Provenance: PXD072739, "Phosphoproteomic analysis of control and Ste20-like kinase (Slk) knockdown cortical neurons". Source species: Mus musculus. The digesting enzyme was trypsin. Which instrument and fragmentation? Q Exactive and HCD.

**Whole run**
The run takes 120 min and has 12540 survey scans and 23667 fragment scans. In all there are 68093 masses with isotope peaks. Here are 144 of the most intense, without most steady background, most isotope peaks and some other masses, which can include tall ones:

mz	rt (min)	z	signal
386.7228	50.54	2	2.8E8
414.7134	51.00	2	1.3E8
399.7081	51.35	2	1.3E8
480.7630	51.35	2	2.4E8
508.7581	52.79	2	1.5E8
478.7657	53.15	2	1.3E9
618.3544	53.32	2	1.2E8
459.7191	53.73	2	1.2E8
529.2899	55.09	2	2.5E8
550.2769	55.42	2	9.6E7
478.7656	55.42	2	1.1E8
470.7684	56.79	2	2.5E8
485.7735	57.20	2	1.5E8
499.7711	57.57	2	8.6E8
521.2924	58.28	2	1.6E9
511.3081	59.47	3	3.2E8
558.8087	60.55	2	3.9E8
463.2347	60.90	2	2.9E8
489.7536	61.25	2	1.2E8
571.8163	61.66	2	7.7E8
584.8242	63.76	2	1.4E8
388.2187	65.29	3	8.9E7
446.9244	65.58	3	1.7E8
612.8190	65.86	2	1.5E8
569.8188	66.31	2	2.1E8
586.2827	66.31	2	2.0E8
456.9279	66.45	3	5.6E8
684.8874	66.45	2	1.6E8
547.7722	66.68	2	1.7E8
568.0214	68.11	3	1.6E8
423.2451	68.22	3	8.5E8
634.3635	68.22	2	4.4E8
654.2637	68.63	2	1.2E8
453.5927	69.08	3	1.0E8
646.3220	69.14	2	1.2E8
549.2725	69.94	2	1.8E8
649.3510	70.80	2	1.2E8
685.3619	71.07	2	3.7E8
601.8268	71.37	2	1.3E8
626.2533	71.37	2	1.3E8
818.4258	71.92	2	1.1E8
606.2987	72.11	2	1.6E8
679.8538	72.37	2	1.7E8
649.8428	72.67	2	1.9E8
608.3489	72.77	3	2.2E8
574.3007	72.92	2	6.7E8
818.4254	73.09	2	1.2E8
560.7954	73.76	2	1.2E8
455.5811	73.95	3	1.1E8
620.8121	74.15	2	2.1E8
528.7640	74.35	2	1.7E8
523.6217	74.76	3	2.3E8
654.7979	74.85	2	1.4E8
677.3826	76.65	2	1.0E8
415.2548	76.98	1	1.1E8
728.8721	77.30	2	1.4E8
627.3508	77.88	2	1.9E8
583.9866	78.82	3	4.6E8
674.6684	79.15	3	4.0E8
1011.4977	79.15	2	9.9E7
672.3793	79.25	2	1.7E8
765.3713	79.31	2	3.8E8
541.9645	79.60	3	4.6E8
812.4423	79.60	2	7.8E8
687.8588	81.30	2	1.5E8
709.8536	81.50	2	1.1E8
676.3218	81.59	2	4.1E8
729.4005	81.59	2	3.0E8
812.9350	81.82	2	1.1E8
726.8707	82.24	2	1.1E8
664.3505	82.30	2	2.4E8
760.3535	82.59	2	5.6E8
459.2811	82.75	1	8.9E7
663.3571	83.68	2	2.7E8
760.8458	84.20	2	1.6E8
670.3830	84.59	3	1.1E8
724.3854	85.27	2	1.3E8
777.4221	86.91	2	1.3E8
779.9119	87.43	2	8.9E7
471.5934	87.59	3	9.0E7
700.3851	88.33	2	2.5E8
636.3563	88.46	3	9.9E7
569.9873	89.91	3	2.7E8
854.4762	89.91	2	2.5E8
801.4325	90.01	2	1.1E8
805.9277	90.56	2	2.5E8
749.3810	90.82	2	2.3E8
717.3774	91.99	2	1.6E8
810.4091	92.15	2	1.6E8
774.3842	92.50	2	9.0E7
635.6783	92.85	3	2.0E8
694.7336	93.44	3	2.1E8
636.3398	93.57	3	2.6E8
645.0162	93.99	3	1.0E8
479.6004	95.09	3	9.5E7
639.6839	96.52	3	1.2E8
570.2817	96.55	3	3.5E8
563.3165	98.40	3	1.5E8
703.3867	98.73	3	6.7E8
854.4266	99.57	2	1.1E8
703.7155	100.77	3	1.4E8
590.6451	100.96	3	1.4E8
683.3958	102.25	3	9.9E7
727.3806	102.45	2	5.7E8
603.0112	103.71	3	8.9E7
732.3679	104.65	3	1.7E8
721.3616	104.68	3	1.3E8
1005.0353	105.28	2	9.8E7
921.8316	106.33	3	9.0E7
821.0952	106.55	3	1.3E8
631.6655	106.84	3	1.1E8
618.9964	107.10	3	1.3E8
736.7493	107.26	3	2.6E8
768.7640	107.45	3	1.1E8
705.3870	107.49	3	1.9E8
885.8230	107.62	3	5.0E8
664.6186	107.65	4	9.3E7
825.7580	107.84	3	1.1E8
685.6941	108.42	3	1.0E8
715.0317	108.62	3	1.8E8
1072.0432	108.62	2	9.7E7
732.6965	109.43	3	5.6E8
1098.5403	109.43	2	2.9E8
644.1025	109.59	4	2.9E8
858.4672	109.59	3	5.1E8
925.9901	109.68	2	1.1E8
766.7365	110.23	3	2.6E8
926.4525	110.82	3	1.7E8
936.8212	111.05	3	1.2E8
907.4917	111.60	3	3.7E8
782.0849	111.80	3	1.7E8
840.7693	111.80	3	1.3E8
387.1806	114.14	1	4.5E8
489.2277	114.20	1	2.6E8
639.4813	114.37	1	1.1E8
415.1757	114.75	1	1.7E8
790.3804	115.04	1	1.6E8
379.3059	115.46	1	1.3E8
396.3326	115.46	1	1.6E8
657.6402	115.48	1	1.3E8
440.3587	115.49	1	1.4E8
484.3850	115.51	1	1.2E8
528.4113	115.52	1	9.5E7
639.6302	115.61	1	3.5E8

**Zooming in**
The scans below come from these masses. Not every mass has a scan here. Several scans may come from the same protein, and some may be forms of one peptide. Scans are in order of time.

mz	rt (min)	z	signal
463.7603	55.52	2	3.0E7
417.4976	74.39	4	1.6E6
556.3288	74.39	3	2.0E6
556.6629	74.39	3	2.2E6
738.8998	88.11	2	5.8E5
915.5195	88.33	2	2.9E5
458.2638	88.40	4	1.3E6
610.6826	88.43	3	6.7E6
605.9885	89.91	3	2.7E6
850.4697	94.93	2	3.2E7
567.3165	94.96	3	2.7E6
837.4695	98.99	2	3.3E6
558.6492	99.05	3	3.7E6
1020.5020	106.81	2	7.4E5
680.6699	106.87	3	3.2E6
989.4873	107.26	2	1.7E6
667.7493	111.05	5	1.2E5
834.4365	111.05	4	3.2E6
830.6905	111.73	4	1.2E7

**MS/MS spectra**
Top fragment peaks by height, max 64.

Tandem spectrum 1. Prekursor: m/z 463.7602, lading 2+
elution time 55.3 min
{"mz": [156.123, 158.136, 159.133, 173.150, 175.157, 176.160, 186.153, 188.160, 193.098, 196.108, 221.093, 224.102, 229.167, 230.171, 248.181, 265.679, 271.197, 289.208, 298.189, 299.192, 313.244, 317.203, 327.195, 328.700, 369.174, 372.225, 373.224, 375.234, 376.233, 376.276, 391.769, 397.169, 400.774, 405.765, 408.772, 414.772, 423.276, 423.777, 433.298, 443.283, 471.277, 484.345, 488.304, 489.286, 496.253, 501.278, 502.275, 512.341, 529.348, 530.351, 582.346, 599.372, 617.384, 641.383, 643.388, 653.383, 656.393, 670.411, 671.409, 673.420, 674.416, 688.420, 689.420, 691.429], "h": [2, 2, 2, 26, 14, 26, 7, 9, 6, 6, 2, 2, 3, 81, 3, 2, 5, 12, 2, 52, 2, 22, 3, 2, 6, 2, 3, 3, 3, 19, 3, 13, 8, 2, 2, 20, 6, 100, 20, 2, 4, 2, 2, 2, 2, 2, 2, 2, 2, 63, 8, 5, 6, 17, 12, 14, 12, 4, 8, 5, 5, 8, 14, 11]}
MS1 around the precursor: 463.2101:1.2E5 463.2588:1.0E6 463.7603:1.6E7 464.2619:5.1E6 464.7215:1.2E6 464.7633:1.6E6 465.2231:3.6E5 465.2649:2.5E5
Leading candidate: unassigned

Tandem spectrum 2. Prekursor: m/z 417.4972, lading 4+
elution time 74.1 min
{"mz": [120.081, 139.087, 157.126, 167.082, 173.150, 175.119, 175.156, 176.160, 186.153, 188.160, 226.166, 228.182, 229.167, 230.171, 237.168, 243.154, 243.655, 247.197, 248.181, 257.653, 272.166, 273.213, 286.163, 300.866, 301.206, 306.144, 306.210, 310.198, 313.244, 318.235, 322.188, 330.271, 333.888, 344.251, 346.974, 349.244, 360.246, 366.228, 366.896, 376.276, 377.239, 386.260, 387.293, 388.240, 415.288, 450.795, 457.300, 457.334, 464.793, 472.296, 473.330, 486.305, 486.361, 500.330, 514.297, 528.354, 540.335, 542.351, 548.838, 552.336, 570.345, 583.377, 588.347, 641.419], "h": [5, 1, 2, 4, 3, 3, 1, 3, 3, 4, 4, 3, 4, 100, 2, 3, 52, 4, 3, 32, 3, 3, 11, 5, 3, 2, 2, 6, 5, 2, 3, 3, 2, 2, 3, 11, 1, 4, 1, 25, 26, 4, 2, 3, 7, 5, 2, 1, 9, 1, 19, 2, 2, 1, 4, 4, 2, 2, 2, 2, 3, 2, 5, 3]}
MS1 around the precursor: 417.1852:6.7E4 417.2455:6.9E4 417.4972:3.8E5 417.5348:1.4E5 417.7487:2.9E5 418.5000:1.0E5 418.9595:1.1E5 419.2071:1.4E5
Leading candidate: (tmt)-FHGK(tmt)VS(ph)PK(tmt)
ID confidence: 99%
Protein: Shiftless antiviral inhibitor of ribosomal frameshifting protein homolog (Shfl, Q8CAK3)
Peak assignments:
- F immonium, 120.08
- tag ion, 230.17
- y2^2+, 237.17
- b2^2+, 257.65
- b3^2+, 286.16
- b4^3+, 310.20
- a1, 349.24
- y1, 376.28
- b1, 377.24
- b4^2+, 464.79
- y2, 473.33
- a2, 486.31
- b2, 514.30
- y6-H3PO4^2+, 528.35
- y3-H3PO4, 542.35
- y4-H3PO4, 641.42

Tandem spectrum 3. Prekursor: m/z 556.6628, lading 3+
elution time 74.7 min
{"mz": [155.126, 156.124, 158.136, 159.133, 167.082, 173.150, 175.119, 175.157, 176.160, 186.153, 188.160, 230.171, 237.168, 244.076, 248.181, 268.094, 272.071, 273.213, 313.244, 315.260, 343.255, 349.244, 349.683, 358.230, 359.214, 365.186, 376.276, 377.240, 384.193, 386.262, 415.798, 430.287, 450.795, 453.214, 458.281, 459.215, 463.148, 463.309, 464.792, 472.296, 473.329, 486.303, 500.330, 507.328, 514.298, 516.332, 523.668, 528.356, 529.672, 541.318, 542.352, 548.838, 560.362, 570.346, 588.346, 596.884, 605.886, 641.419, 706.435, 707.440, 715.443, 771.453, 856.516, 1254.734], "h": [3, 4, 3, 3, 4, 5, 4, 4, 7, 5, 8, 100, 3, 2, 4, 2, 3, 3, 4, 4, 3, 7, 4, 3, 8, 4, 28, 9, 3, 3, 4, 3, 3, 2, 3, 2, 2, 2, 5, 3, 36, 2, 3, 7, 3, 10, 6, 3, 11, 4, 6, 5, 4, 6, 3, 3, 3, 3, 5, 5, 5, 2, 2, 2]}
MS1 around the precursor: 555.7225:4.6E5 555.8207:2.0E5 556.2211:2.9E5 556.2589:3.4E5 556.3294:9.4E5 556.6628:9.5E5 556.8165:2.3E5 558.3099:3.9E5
Leading candidate: (tmt)-FHGK(tmt)VS(ph)PK(tmt) selected as M+1
ID confidence: 99%
Protein: Shiftless antiviral inhibitor of ribosomal frameshifting protein homolog (Shfl, Q8CAK3)
Peak assignments:
- tag ion, 230.17
- y2^2+, 237.17
- a1, 349.24
- y1, 376.28
- b1, 377.24
- b4^2+, 464.79
- y2, 473.33
- a2, 486.30
- b2, 514.30
- precursor-H3PO4^3+, 523.67
- y6-H3PO4^2+, 528.36
- y3-H3PO4, 542.35
- y7-H3PO4^2+, 596.88
- y4-H3PO4, 641.42

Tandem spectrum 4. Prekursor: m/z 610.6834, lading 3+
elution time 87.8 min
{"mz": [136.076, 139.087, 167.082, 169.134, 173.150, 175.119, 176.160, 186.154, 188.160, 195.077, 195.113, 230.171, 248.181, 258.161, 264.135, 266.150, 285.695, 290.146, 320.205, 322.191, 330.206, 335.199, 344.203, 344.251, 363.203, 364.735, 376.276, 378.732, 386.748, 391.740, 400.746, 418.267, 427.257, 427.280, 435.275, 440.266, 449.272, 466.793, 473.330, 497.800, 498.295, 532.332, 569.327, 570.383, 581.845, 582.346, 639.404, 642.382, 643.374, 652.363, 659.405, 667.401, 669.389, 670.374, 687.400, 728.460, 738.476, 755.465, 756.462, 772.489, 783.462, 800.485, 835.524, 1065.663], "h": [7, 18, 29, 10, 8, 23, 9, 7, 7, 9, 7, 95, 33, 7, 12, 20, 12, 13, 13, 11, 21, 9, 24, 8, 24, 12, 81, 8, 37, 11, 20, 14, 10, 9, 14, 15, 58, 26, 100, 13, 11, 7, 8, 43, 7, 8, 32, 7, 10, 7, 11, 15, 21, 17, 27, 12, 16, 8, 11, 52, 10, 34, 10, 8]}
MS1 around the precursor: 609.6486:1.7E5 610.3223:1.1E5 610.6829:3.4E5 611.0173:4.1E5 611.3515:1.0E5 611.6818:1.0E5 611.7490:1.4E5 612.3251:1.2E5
Leading candidate: (tmt)-REATLPPVS(ph)PPK(tmt)
ID confidence: 99%
Protein: Eukaryotic translation initiation factor 4 gamma 1 (Eif4g1, Q6NZJ6)
Peak assignments:
- internal-PP, 195.11
- tag ion, 230.17
- b2^2+, 258.16
- y3^2+, 285.70
- y4-H3PO4^2+, 320.21
- b4-H2O^2+, 335.20
- b4^2+, 344.20
- y1, 376.28
- b5-H2O^2+, 391.74
- b5^2+, 400.75
- y6-H3PO4^2+, 418.27
- b6-H2O^2+, 440.27
- b6^2+, 449.27
- y7-H3PO4^2+, 466.79
- y2, 473.33
- b7^2+, 497.80
- b3-NH3, 569.33
- y3, 570.38
- b9-H3PO4^2+, 581.85
- b9-H3PO4^2+ 13C, 582.35
- y4-H3PO4, 639.40
- a4, 659.41
- b4-H2O, 669.39
- b4-NH3, 670.37
- b4, 687.40
- y5-H3PO4, 738.48
- a5, 772.49
- b5-NH3, 783.46
- b5, 800.49
- y6-H3PO4, 835.52

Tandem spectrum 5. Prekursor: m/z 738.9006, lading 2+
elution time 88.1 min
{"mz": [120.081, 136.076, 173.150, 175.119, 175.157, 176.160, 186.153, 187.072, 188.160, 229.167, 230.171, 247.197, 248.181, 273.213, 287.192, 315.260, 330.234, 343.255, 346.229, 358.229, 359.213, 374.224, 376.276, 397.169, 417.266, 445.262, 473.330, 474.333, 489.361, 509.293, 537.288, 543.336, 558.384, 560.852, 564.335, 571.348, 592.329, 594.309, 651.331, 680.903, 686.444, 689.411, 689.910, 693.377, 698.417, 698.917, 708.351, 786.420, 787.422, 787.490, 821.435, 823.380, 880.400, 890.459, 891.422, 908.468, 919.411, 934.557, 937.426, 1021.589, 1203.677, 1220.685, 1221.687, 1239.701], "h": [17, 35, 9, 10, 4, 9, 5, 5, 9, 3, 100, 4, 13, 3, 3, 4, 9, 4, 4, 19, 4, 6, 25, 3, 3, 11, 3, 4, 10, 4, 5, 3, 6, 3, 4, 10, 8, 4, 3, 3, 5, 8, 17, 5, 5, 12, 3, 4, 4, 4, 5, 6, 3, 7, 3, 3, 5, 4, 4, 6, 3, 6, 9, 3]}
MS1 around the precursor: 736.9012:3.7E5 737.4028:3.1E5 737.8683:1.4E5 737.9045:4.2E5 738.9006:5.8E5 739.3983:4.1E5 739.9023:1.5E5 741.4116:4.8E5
Leading candidate: (tmt)-QSFTQS(ph)LK(tmt)
ID confidence: 99%
Protein: Kinesin-like protein KIF13A (Kif13a, Q9EQW7)
Peak assignments:
- F immonium, 120.08
- tag ion, 230.17
- a1, 330.23
- b1, 358.23
- y1, 376.28
- a2, 417.27
- b2, 445.26
- y2, 489.36
- y3-H3PO4, 558.38
- a3, 564.34
- b3, 592.33
- y4-H3PO4, 686.44
- precursor-H3PO4^2+, 689.91
- b4, 693.38
- y5-H3PO4, 787.49
- b5, 821.44
- b6-H3PO4, 890.46
- y6-H3PO4, 934.56
- y7-H3PO4, 1021.59

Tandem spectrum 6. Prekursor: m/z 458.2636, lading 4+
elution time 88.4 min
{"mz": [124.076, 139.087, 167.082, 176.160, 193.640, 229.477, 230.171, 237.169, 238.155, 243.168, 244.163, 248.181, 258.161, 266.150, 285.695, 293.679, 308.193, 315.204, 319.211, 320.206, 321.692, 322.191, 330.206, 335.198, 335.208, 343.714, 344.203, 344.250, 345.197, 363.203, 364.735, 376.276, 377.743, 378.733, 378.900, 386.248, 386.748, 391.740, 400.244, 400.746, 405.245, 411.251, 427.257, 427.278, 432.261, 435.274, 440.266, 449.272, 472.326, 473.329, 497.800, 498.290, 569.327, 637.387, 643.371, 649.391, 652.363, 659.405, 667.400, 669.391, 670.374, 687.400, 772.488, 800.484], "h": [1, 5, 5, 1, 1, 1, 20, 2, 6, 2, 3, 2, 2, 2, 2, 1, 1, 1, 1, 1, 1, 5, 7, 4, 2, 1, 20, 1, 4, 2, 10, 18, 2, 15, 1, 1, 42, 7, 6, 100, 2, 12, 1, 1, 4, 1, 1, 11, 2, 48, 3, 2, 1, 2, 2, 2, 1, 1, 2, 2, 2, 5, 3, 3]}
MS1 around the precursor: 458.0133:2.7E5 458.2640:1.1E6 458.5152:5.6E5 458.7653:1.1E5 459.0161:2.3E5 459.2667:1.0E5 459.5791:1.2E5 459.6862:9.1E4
Same neutral mass as scan 4, in a different charge state. Shared peaks include scan 4's b4^2+, b5, b5^2+, b6^2+, b7^2+, y1, y2 and y3^2+.
Leading candidate: (tmt)-REATLPPVS(ph)PPK(tmt)
ID confidence: 99%
Protein: Eukaryotic translation initiation factor 4 gamma 1 (Eif4g1, Q6NZJ6)
Peak assignments:
- b1^2+, 193.64
- tag ion, 230.17
- y2^2+, 237.17
- b2^2+, 258.16
- y3^2+, 285.70
- b3^2+, 293.68
- y4-H3PO4^2+, 320.21
- b4-H2O^2+, 335.20
- b4^2+, 344.20
- y1, 376.28
- b5-H2O^2+, 391.74
- b5^2+, 400.75
- b6-H2O^2+, 440.27
- b6^2+, 449.27
- y2, 473.33
- b7^2+, 497.80
- b2-NH3, 498.29
- b3-NH3, 569.33
- a4, 659.41
- b4-H2O, 669.39
- b4-NH3, 670.37
- b4, 687.40
- a5, 772.49
- b5, 800.48

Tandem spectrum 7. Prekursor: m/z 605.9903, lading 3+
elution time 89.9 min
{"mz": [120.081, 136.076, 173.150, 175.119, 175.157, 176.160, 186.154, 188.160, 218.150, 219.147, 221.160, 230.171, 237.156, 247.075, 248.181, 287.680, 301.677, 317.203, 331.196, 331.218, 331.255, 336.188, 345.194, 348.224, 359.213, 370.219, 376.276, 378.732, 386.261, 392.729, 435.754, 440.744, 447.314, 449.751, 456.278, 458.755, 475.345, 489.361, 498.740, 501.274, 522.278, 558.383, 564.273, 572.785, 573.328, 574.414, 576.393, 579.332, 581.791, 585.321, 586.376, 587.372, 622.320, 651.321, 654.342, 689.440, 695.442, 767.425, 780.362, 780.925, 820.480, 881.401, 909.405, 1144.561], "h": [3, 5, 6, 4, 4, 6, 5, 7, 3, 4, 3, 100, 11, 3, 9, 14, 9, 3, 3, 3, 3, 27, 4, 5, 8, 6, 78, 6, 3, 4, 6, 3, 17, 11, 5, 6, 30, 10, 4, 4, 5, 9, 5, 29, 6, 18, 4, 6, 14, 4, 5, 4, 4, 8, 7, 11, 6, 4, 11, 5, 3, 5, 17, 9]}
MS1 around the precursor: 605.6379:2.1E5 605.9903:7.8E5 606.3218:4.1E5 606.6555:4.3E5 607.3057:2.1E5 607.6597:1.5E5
Leading candidate: (tmt)-SRES(ph)LNMDVVK(tmt)
ID confidence: 99%
Protein: Kinesin light chain 1 (Klc1, O88447)
Peak assignments:
- tag ion, 230.17
- b2^2+, 237.16
- internal-MD, 247.08
- b3^2+, 301.68
- b1, 317.20
- b4-H3PO4^2+, 336.19
- y1, 376.28
- b5-H3PO4^2+, 392.73
- b6-H3PO4^2+, 449.75
- b2-NH3, 456.28
- y2, 475.35
- b6^2+, 498.74
- b8-H3PO4^2+, 572.79
- precursor-H3PO4^3+, 573.33
- y3, 574.41
- b3-NH3, 585.32
- b9-H3PO4^2+, 622.32
- y4, 689.44
- y5, 820.48
- b8-H3PO4, 1144.56

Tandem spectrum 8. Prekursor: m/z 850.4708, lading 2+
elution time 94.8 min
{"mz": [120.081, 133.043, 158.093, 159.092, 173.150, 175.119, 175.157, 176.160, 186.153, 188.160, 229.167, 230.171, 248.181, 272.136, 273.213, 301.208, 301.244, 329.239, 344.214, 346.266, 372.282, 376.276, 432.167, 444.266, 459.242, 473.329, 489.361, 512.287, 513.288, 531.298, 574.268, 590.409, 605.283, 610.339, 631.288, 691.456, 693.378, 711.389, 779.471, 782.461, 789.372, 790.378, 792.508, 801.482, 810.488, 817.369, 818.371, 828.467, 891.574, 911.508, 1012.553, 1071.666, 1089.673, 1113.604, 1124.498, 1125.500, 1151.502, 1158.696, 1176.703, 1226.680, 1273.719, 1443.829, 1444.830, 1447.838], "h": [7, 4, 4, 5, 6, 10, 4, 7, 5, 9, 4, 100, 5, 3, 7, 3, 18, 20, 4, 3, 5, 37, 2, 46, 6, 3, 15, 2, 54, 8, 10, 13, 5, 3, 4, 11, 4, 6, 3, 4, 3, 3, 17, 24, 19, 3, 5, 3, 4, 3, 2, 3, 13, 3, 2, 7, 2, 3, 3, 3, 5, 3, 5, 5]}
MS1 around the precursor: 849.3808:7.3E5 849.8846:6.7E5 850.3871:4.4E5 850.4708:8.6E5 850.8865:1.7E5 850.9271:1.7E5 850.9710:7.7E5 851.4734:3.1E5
Leading candidate: (tmt)-VDS(ph)PTVTTTLK(tmt)
ID confidence: 98%
Protein: Kinesin light chain 1 (Klc1, O88447)
Peak assignments:
- tag ion, 230.17
- a1, 301.24
- b1, 329.24
- y1, 376.28
- b2, 444.27
- y2, 489.36
- b3-H3PO4, 513.29
- y3, 590.41
- b4-H3PO4, 610.34
- y4, 691.46
- b5-H3PO4, 711.39
- y5, 792.51
- precursor-H3PO4^2+, 801.48
- y6, 891.57
- b7-H3PO4, 911.51
- b8-H3PO4, 1012.55
- y8-H2O, 1071.67
- y8, 1089.67
- b9-H3PO4, 1113.60
- y9-H3PO4, 1158.70
- b10-H3PO4, 1226.68
- y10-H3PO4, 1273.72
Probable co-eluting peptide: (tmt)-NDDGWFEGVC(cam)NR (2+), giving y1 175.12, b2 459.24, b3 574.27, y5 605.28, b4 631.29, b5 817.37, y9 1124.50

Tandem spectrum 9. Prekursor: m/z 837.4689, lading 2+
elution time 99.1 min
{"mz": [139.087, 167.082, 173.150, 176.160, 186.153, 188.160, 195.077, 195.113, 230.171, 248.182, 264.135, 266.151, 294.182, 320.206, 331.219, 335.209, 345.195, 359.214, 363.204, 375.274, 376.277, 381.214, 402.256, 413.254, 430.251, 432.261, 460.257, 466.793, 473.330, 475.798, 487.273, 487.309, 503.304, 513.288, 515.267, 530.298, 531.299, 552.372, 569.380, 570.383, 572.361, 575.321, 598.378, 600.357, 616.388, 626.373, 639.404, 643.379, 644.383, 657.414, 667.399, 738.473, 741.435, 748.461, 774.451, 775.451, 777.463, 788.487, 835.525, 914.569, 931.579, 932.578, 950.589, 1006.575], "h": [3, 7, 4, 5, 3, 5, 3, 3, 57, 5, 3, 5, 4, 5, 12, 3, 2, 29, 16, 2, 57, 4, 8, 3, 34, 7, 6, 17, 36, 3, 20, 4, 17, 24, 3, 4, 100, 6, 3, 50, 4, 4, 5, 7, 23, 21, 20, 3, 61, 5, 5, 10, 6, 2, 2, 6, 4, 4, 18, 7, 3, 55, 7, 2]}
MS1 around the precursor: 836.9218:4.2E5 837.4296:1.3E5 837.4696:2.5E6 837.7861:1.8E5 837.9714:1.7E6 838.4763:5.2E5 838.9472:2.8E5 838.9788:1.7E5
Against scan 6, the neutral mass is about 156.10 Da lighter. Shared peaks include that scan's y1 and y2. Moved by the same mass: scan 6's b4 to 531.30 (b3 here), b5 to 644.38 (b4 here).
Leading candidate: (tmt)-EATLPPVS(ph)PPK(tmt)
ID confidence: 99%
Protein: Eukaryotic translation initiation factor 4 gamma 1 (Eif4g1, Q6NZJ6)
Peak assignments:
- internal-PP, 195.11
- tag ion, 230.17
- internal-PPV, 294.18
- a1, 331.22
- b1, 359.21
- y1, 376.28
- a2, 402.26
- b2, 430.25
- y7-H3PO4^2+, 466.79
- y2, 473.33
- a3, 503.30
- b3-H2O, 513.29
- b3, 531.30
- y3-H2O, 552.37
- y3, 570.38
- a4, 616.39
- b4-H2O, 626.37
- y4-H3PO4, 639.40
- b4, 644.38
- y5-H3PO4, 738.47
- b5, 741.44
- precursor-H3PO4^2+, 788.49
- y6-H3PO4, 835.53
- y7-H3PO4, 932.58
- b8-H3PO4, 1006.58

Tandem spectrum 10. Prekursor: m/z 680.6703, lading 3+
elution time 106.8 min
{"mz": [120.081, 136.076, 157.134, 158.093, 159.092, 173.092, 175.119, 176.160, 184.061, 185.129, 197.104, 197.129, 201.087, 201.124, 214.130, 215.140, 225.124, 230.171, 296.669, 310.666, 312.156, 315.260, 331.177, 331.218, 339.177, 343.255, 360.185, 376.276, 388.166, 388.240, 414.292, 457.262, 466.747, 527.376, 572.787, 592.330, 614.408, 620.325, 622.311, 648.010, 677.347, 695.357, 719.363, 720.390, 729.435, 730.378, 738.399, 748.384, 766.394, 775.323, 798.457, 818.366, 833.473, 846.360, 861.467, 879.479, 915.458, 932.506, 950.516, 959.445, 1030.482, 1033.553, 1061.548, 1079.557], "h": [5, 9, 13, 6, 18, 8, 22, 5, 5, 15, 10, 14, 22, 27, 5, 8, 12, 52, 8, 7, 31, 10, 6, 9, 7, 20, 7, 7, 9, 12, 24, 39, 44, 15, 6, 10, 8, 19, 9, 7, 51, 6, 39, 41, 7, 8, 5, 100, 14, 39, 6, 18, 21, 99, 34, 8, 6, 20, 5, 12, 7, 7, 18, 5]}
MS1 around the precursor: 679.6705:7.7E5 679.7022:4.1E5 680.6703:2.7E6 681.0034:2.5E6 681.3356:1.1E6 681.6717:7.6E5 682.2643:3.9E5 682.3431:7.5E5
Leading candidate: (tmt)-LALSDS(ph)PDGRPGGFWR
ID confidence: 99%
Protein: Voltage-gated potassium channel KCNC1 (Kcnc1, P15388)
Peak assignments:
- F immonium, 120.08
- y1-NH3, 158.09
- W immonium, 159.09
- y1, 175.12
- tag ion, 230.17
- a1, 315.26
- b1, 343.26
- y6^2+, 360.19
- b2, 414.29
- y8^2+, 466.75
- b3, 527.38
- y10^2+, 572.79
- b4, 614.41
- y5, 622.31
- precursor-H3PO4^3+, 648.01
- y6, 719.36
- b5, 729.44
- b6-H3PO4, 798.46
- y8-NH3, 915.46
- y9-NH3, 1030.48

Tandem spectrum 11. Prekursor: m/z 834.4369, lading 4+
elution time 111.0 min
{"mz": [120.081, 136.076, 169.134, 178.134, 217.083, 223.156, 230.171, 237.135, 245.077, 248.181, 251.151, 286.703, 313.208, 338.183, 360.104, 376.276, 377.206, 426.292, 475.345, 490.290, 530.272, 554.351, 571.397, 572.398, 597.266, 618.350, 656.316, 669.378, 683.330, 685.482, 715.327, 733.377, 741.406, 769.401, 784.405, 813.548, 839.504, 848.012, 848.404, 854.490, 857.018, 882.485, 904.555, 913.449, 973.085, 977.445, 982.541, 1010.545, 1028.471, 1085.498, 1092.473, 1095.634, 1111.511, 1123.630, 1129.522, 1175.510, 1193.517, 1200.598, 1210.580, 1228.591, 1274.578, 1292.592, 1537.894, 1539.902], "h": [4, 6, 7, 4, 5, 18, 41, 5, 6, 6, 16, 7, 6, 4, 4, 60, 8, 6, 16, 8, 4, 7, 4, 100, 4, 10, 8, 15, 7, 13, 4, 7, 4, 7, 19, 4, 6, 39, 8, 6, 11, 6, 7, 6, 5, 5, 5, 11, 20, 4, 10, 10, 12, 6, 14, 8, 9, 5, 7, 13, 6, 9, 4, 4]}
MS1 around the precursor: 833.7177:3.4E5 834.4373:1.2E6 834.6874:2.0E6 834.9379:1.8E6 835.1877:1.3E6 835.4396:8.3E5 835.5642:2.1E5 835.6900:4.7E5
Leading candidate: (tmt)-M(ox)LQDDEDTVHLPFERGS(ph)LLQIPVK(tmt)
ID confidence: 99%
Protein: Sodium bicarbonate cotransporter 3 (Slc4a7, Q8BTY2)
Peak assignments:
- F immonium, 120.08
- internal-DT, 217.08
- internal-HL-CO, 223.16
- tag ion, 230.17
- internal-VH, 237.14
- internal-DE, 245.08
- internal-HL, 251.15
- y3^2+, 286.70
- internal-TVH, 338.18
- internal-DDE, 360.10
- y1, 376.28
- b1, 377.21
- b2-CH4SO, 426.29
- y2, 475.35
- b2, 490.29
- internal-PFER, 530.27
- b3-CH4SO, 554.35
- y3, 572.40
- b3, 618.35
- b4-CH4SO, 669.38
- y4, 685.48
- b10^2+, 715.33
- b4, 733.38
- b5-CH4SO, 784.41
- y5, 813.55
- y13-H3PO4^2+, 848.01
- b5, 848.40
- y14-H3PO4^2+, 904.56
- b6-CH4SO, 913.45
- y15-H3PO4^2+, 973.09
- b6, 977.45
- b7-CH4SO, 1028.47
- b7, 1092.47
- b8-CH4SO, 1129.52
- b8-H2O, 1175.51
- b8, 1193.52
- b9-CH4SO, 1228.59
- b9-H2O, 1274.58
- b9, 1292.59

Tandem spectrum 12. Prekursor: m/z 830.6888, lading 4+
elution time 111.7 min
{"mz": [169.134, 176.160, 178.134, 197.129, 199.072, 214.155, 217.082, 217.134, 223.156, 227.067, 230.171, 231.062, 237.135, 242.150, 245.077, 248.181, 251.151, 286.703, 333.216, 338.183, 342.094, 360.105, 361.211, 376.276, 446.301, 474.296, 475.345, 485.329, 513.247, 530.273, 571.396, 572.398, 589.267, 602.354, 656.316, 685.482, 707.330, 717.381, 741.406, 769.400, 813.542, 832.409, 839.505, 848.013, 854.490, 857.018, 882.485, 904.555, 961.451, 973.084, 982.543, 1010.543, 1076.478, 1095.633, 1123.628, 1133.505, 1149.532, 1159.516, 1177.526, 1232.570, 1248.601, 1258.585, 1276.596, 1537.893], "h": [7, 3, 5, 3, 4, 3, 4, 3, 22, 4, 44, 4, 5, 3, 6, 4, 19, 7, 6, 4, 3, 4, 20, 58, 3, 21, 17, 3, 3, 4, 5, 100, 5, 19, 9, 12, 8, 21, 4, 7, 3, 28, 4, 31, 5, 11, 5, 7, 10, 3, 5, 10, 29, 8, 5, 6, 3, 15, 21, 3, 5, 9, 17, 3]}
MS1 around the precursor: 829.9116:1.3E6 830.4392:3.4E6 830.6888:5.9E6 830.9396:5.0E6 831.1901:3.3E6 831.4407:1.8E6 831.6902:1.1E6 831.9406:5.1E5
Leading candidate: (tmt)-MLQDDEDTVHLPFERGS(ph)LLQIPVK(tmt) selected as M+1
ID confidence: 99%
Protein: Sodium bicarbonate cotransporter 3 (Slc4a7, Q8BTY2)
Peak assignments:
- internal-PV-CO, 169.13
- internal-PV, 197.13
- internal-DT-H2O, 199.07
- internal-LQ-CO, 214.16
- internal-DT, 217.08
- internal-HL-CO, 223.16
- internal-DE-H2O, 227.07
- tag ion, 230.17
- internal-DD, 231.06
- internal-VH, 237.14
- internal-LQ, 242.15
- internal-DE, 245.08
- internal-HL, 251.15
- y3^2+, 286.70
- a1, 333.22
- internal-TVH, 338.18
- internal-DDE-H2O, 342.09
- internal-DDE, 360.11
- b1, 361.21
- y1, 376.28
- a2, 446.30
- b2, 474.30
- y2, 475.35
- internal-PFER, 530.27
- y3, 572.40
- b3, 602.35
- y4, 685.48
- b10^2+, 707.33
- b4, 717.38
- y5, 813.54
- b5, 832.41
- y13-H3PO4^2+, 848.01
- y14-H3PO4^2+, 904.56
- b6, 961.45
- y15-H3PO4^2+, 973.08
- b7, 1076.48
- a8, 1149.53
- b8-H2O, 1159.52
- b8, 1177.53
- a9, 1248.60
- b9-H2O, 1258.59
- b9, 1276.60

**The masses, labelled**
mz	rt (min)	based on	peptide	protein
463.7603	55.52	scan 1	unassigned	-
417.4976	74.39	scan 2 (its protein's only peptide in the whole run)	(tmt)-FHGK(tmt)VS(ph)PK(tmt)	Shfl (rests on one peptide)
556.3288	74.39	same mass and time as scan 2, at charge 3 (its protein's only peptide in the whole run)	(tmt)-FHGK(tmt)VS(ph)PK(tmt)	Shfl (rests on one peptide)
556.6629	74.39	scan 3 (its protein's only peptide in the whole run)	(tmt)-FHGK(tmt)VS(ph)PK(tmt) selected as M+1	Shfl (rests on one peptide)
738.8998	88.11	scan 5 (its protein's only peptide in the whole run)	(tmt)-QSFTQS(ph)LK(tmt)	Kif13a (rests on one peptide)
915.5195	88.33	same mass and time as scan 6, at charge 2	(tmt)-REATLPPVS(ph)PPK(tmt)	Eif4g1
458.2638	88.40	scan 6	(tmt)-REATLPPVS(ph)PPK(tmt)	Eif4g1
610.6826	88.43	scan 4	(tmt)-REATLPPVS(ph)PPK(tmt)	Eif4g1
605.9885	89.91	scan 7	(tmt)-SRES(ph)LNMDVVK(tmt)	Klc1
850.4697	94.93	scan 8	(tmt)-VDS(ph)PTVTTTLK(tmt)	Klc1
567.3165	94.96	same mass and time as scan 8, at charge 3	(tmt)-VDS(ph)PTVTTTLK(tmt)	Klc1
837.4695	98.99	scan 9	(tmt)-EATLPPVS(ph)PPK(tmt)	Eif4g1
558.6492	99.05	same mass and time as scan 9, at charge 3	(tmt)-EATLPPVS(ph)PPK(tmt)	Eif4g1
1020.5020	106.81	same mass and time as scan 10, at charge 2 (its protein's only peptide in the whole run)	(tmt)-LALSDS(ph)PDGRPGGFWR	Kcnc1 (rests on one peptide)
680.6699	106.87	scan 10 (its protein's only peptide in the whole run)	(tmt)-LALSDS(ph)PDGRPGGFWR	Kcnc1 (rests on one peptide)
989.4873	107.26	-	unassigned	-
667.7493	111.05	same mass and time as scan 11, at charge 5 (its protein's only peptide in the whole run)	(tmt)-M(ox)LQDDEDTVHLPFERGS(ph)LLQIPVK(tmt)	Slc4a7 (rests on one peptide)
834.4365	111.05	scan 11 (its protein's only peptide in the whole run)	(tmt)-M(ox)LQDDEDTVHLPFERGS(ph)LLQIPVK(tmt)	Slc4a7 (rests on one peptide)
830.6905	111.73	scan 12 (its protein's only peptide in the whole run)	(tmt)-MLQDDEDTVHLPFERGS(ph)LLQIPVK(tmt) selected as M+1	Slc4a7 (rests on one peptide)

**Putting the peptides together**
- Scans 4, 6 and 9: 2 peptides of Eukaryotic translation initiation factor 4 gamma 1 (Eif4g1, Q6NZJ6). These scans cover residues 1223-1234 of its 1600 residues.
- Scans 7 and 8: 2 peptides of Kinesin light chain 1 (Klc1, O88447). These scans cover residues 457-467 and 520-530 of its 541 residues.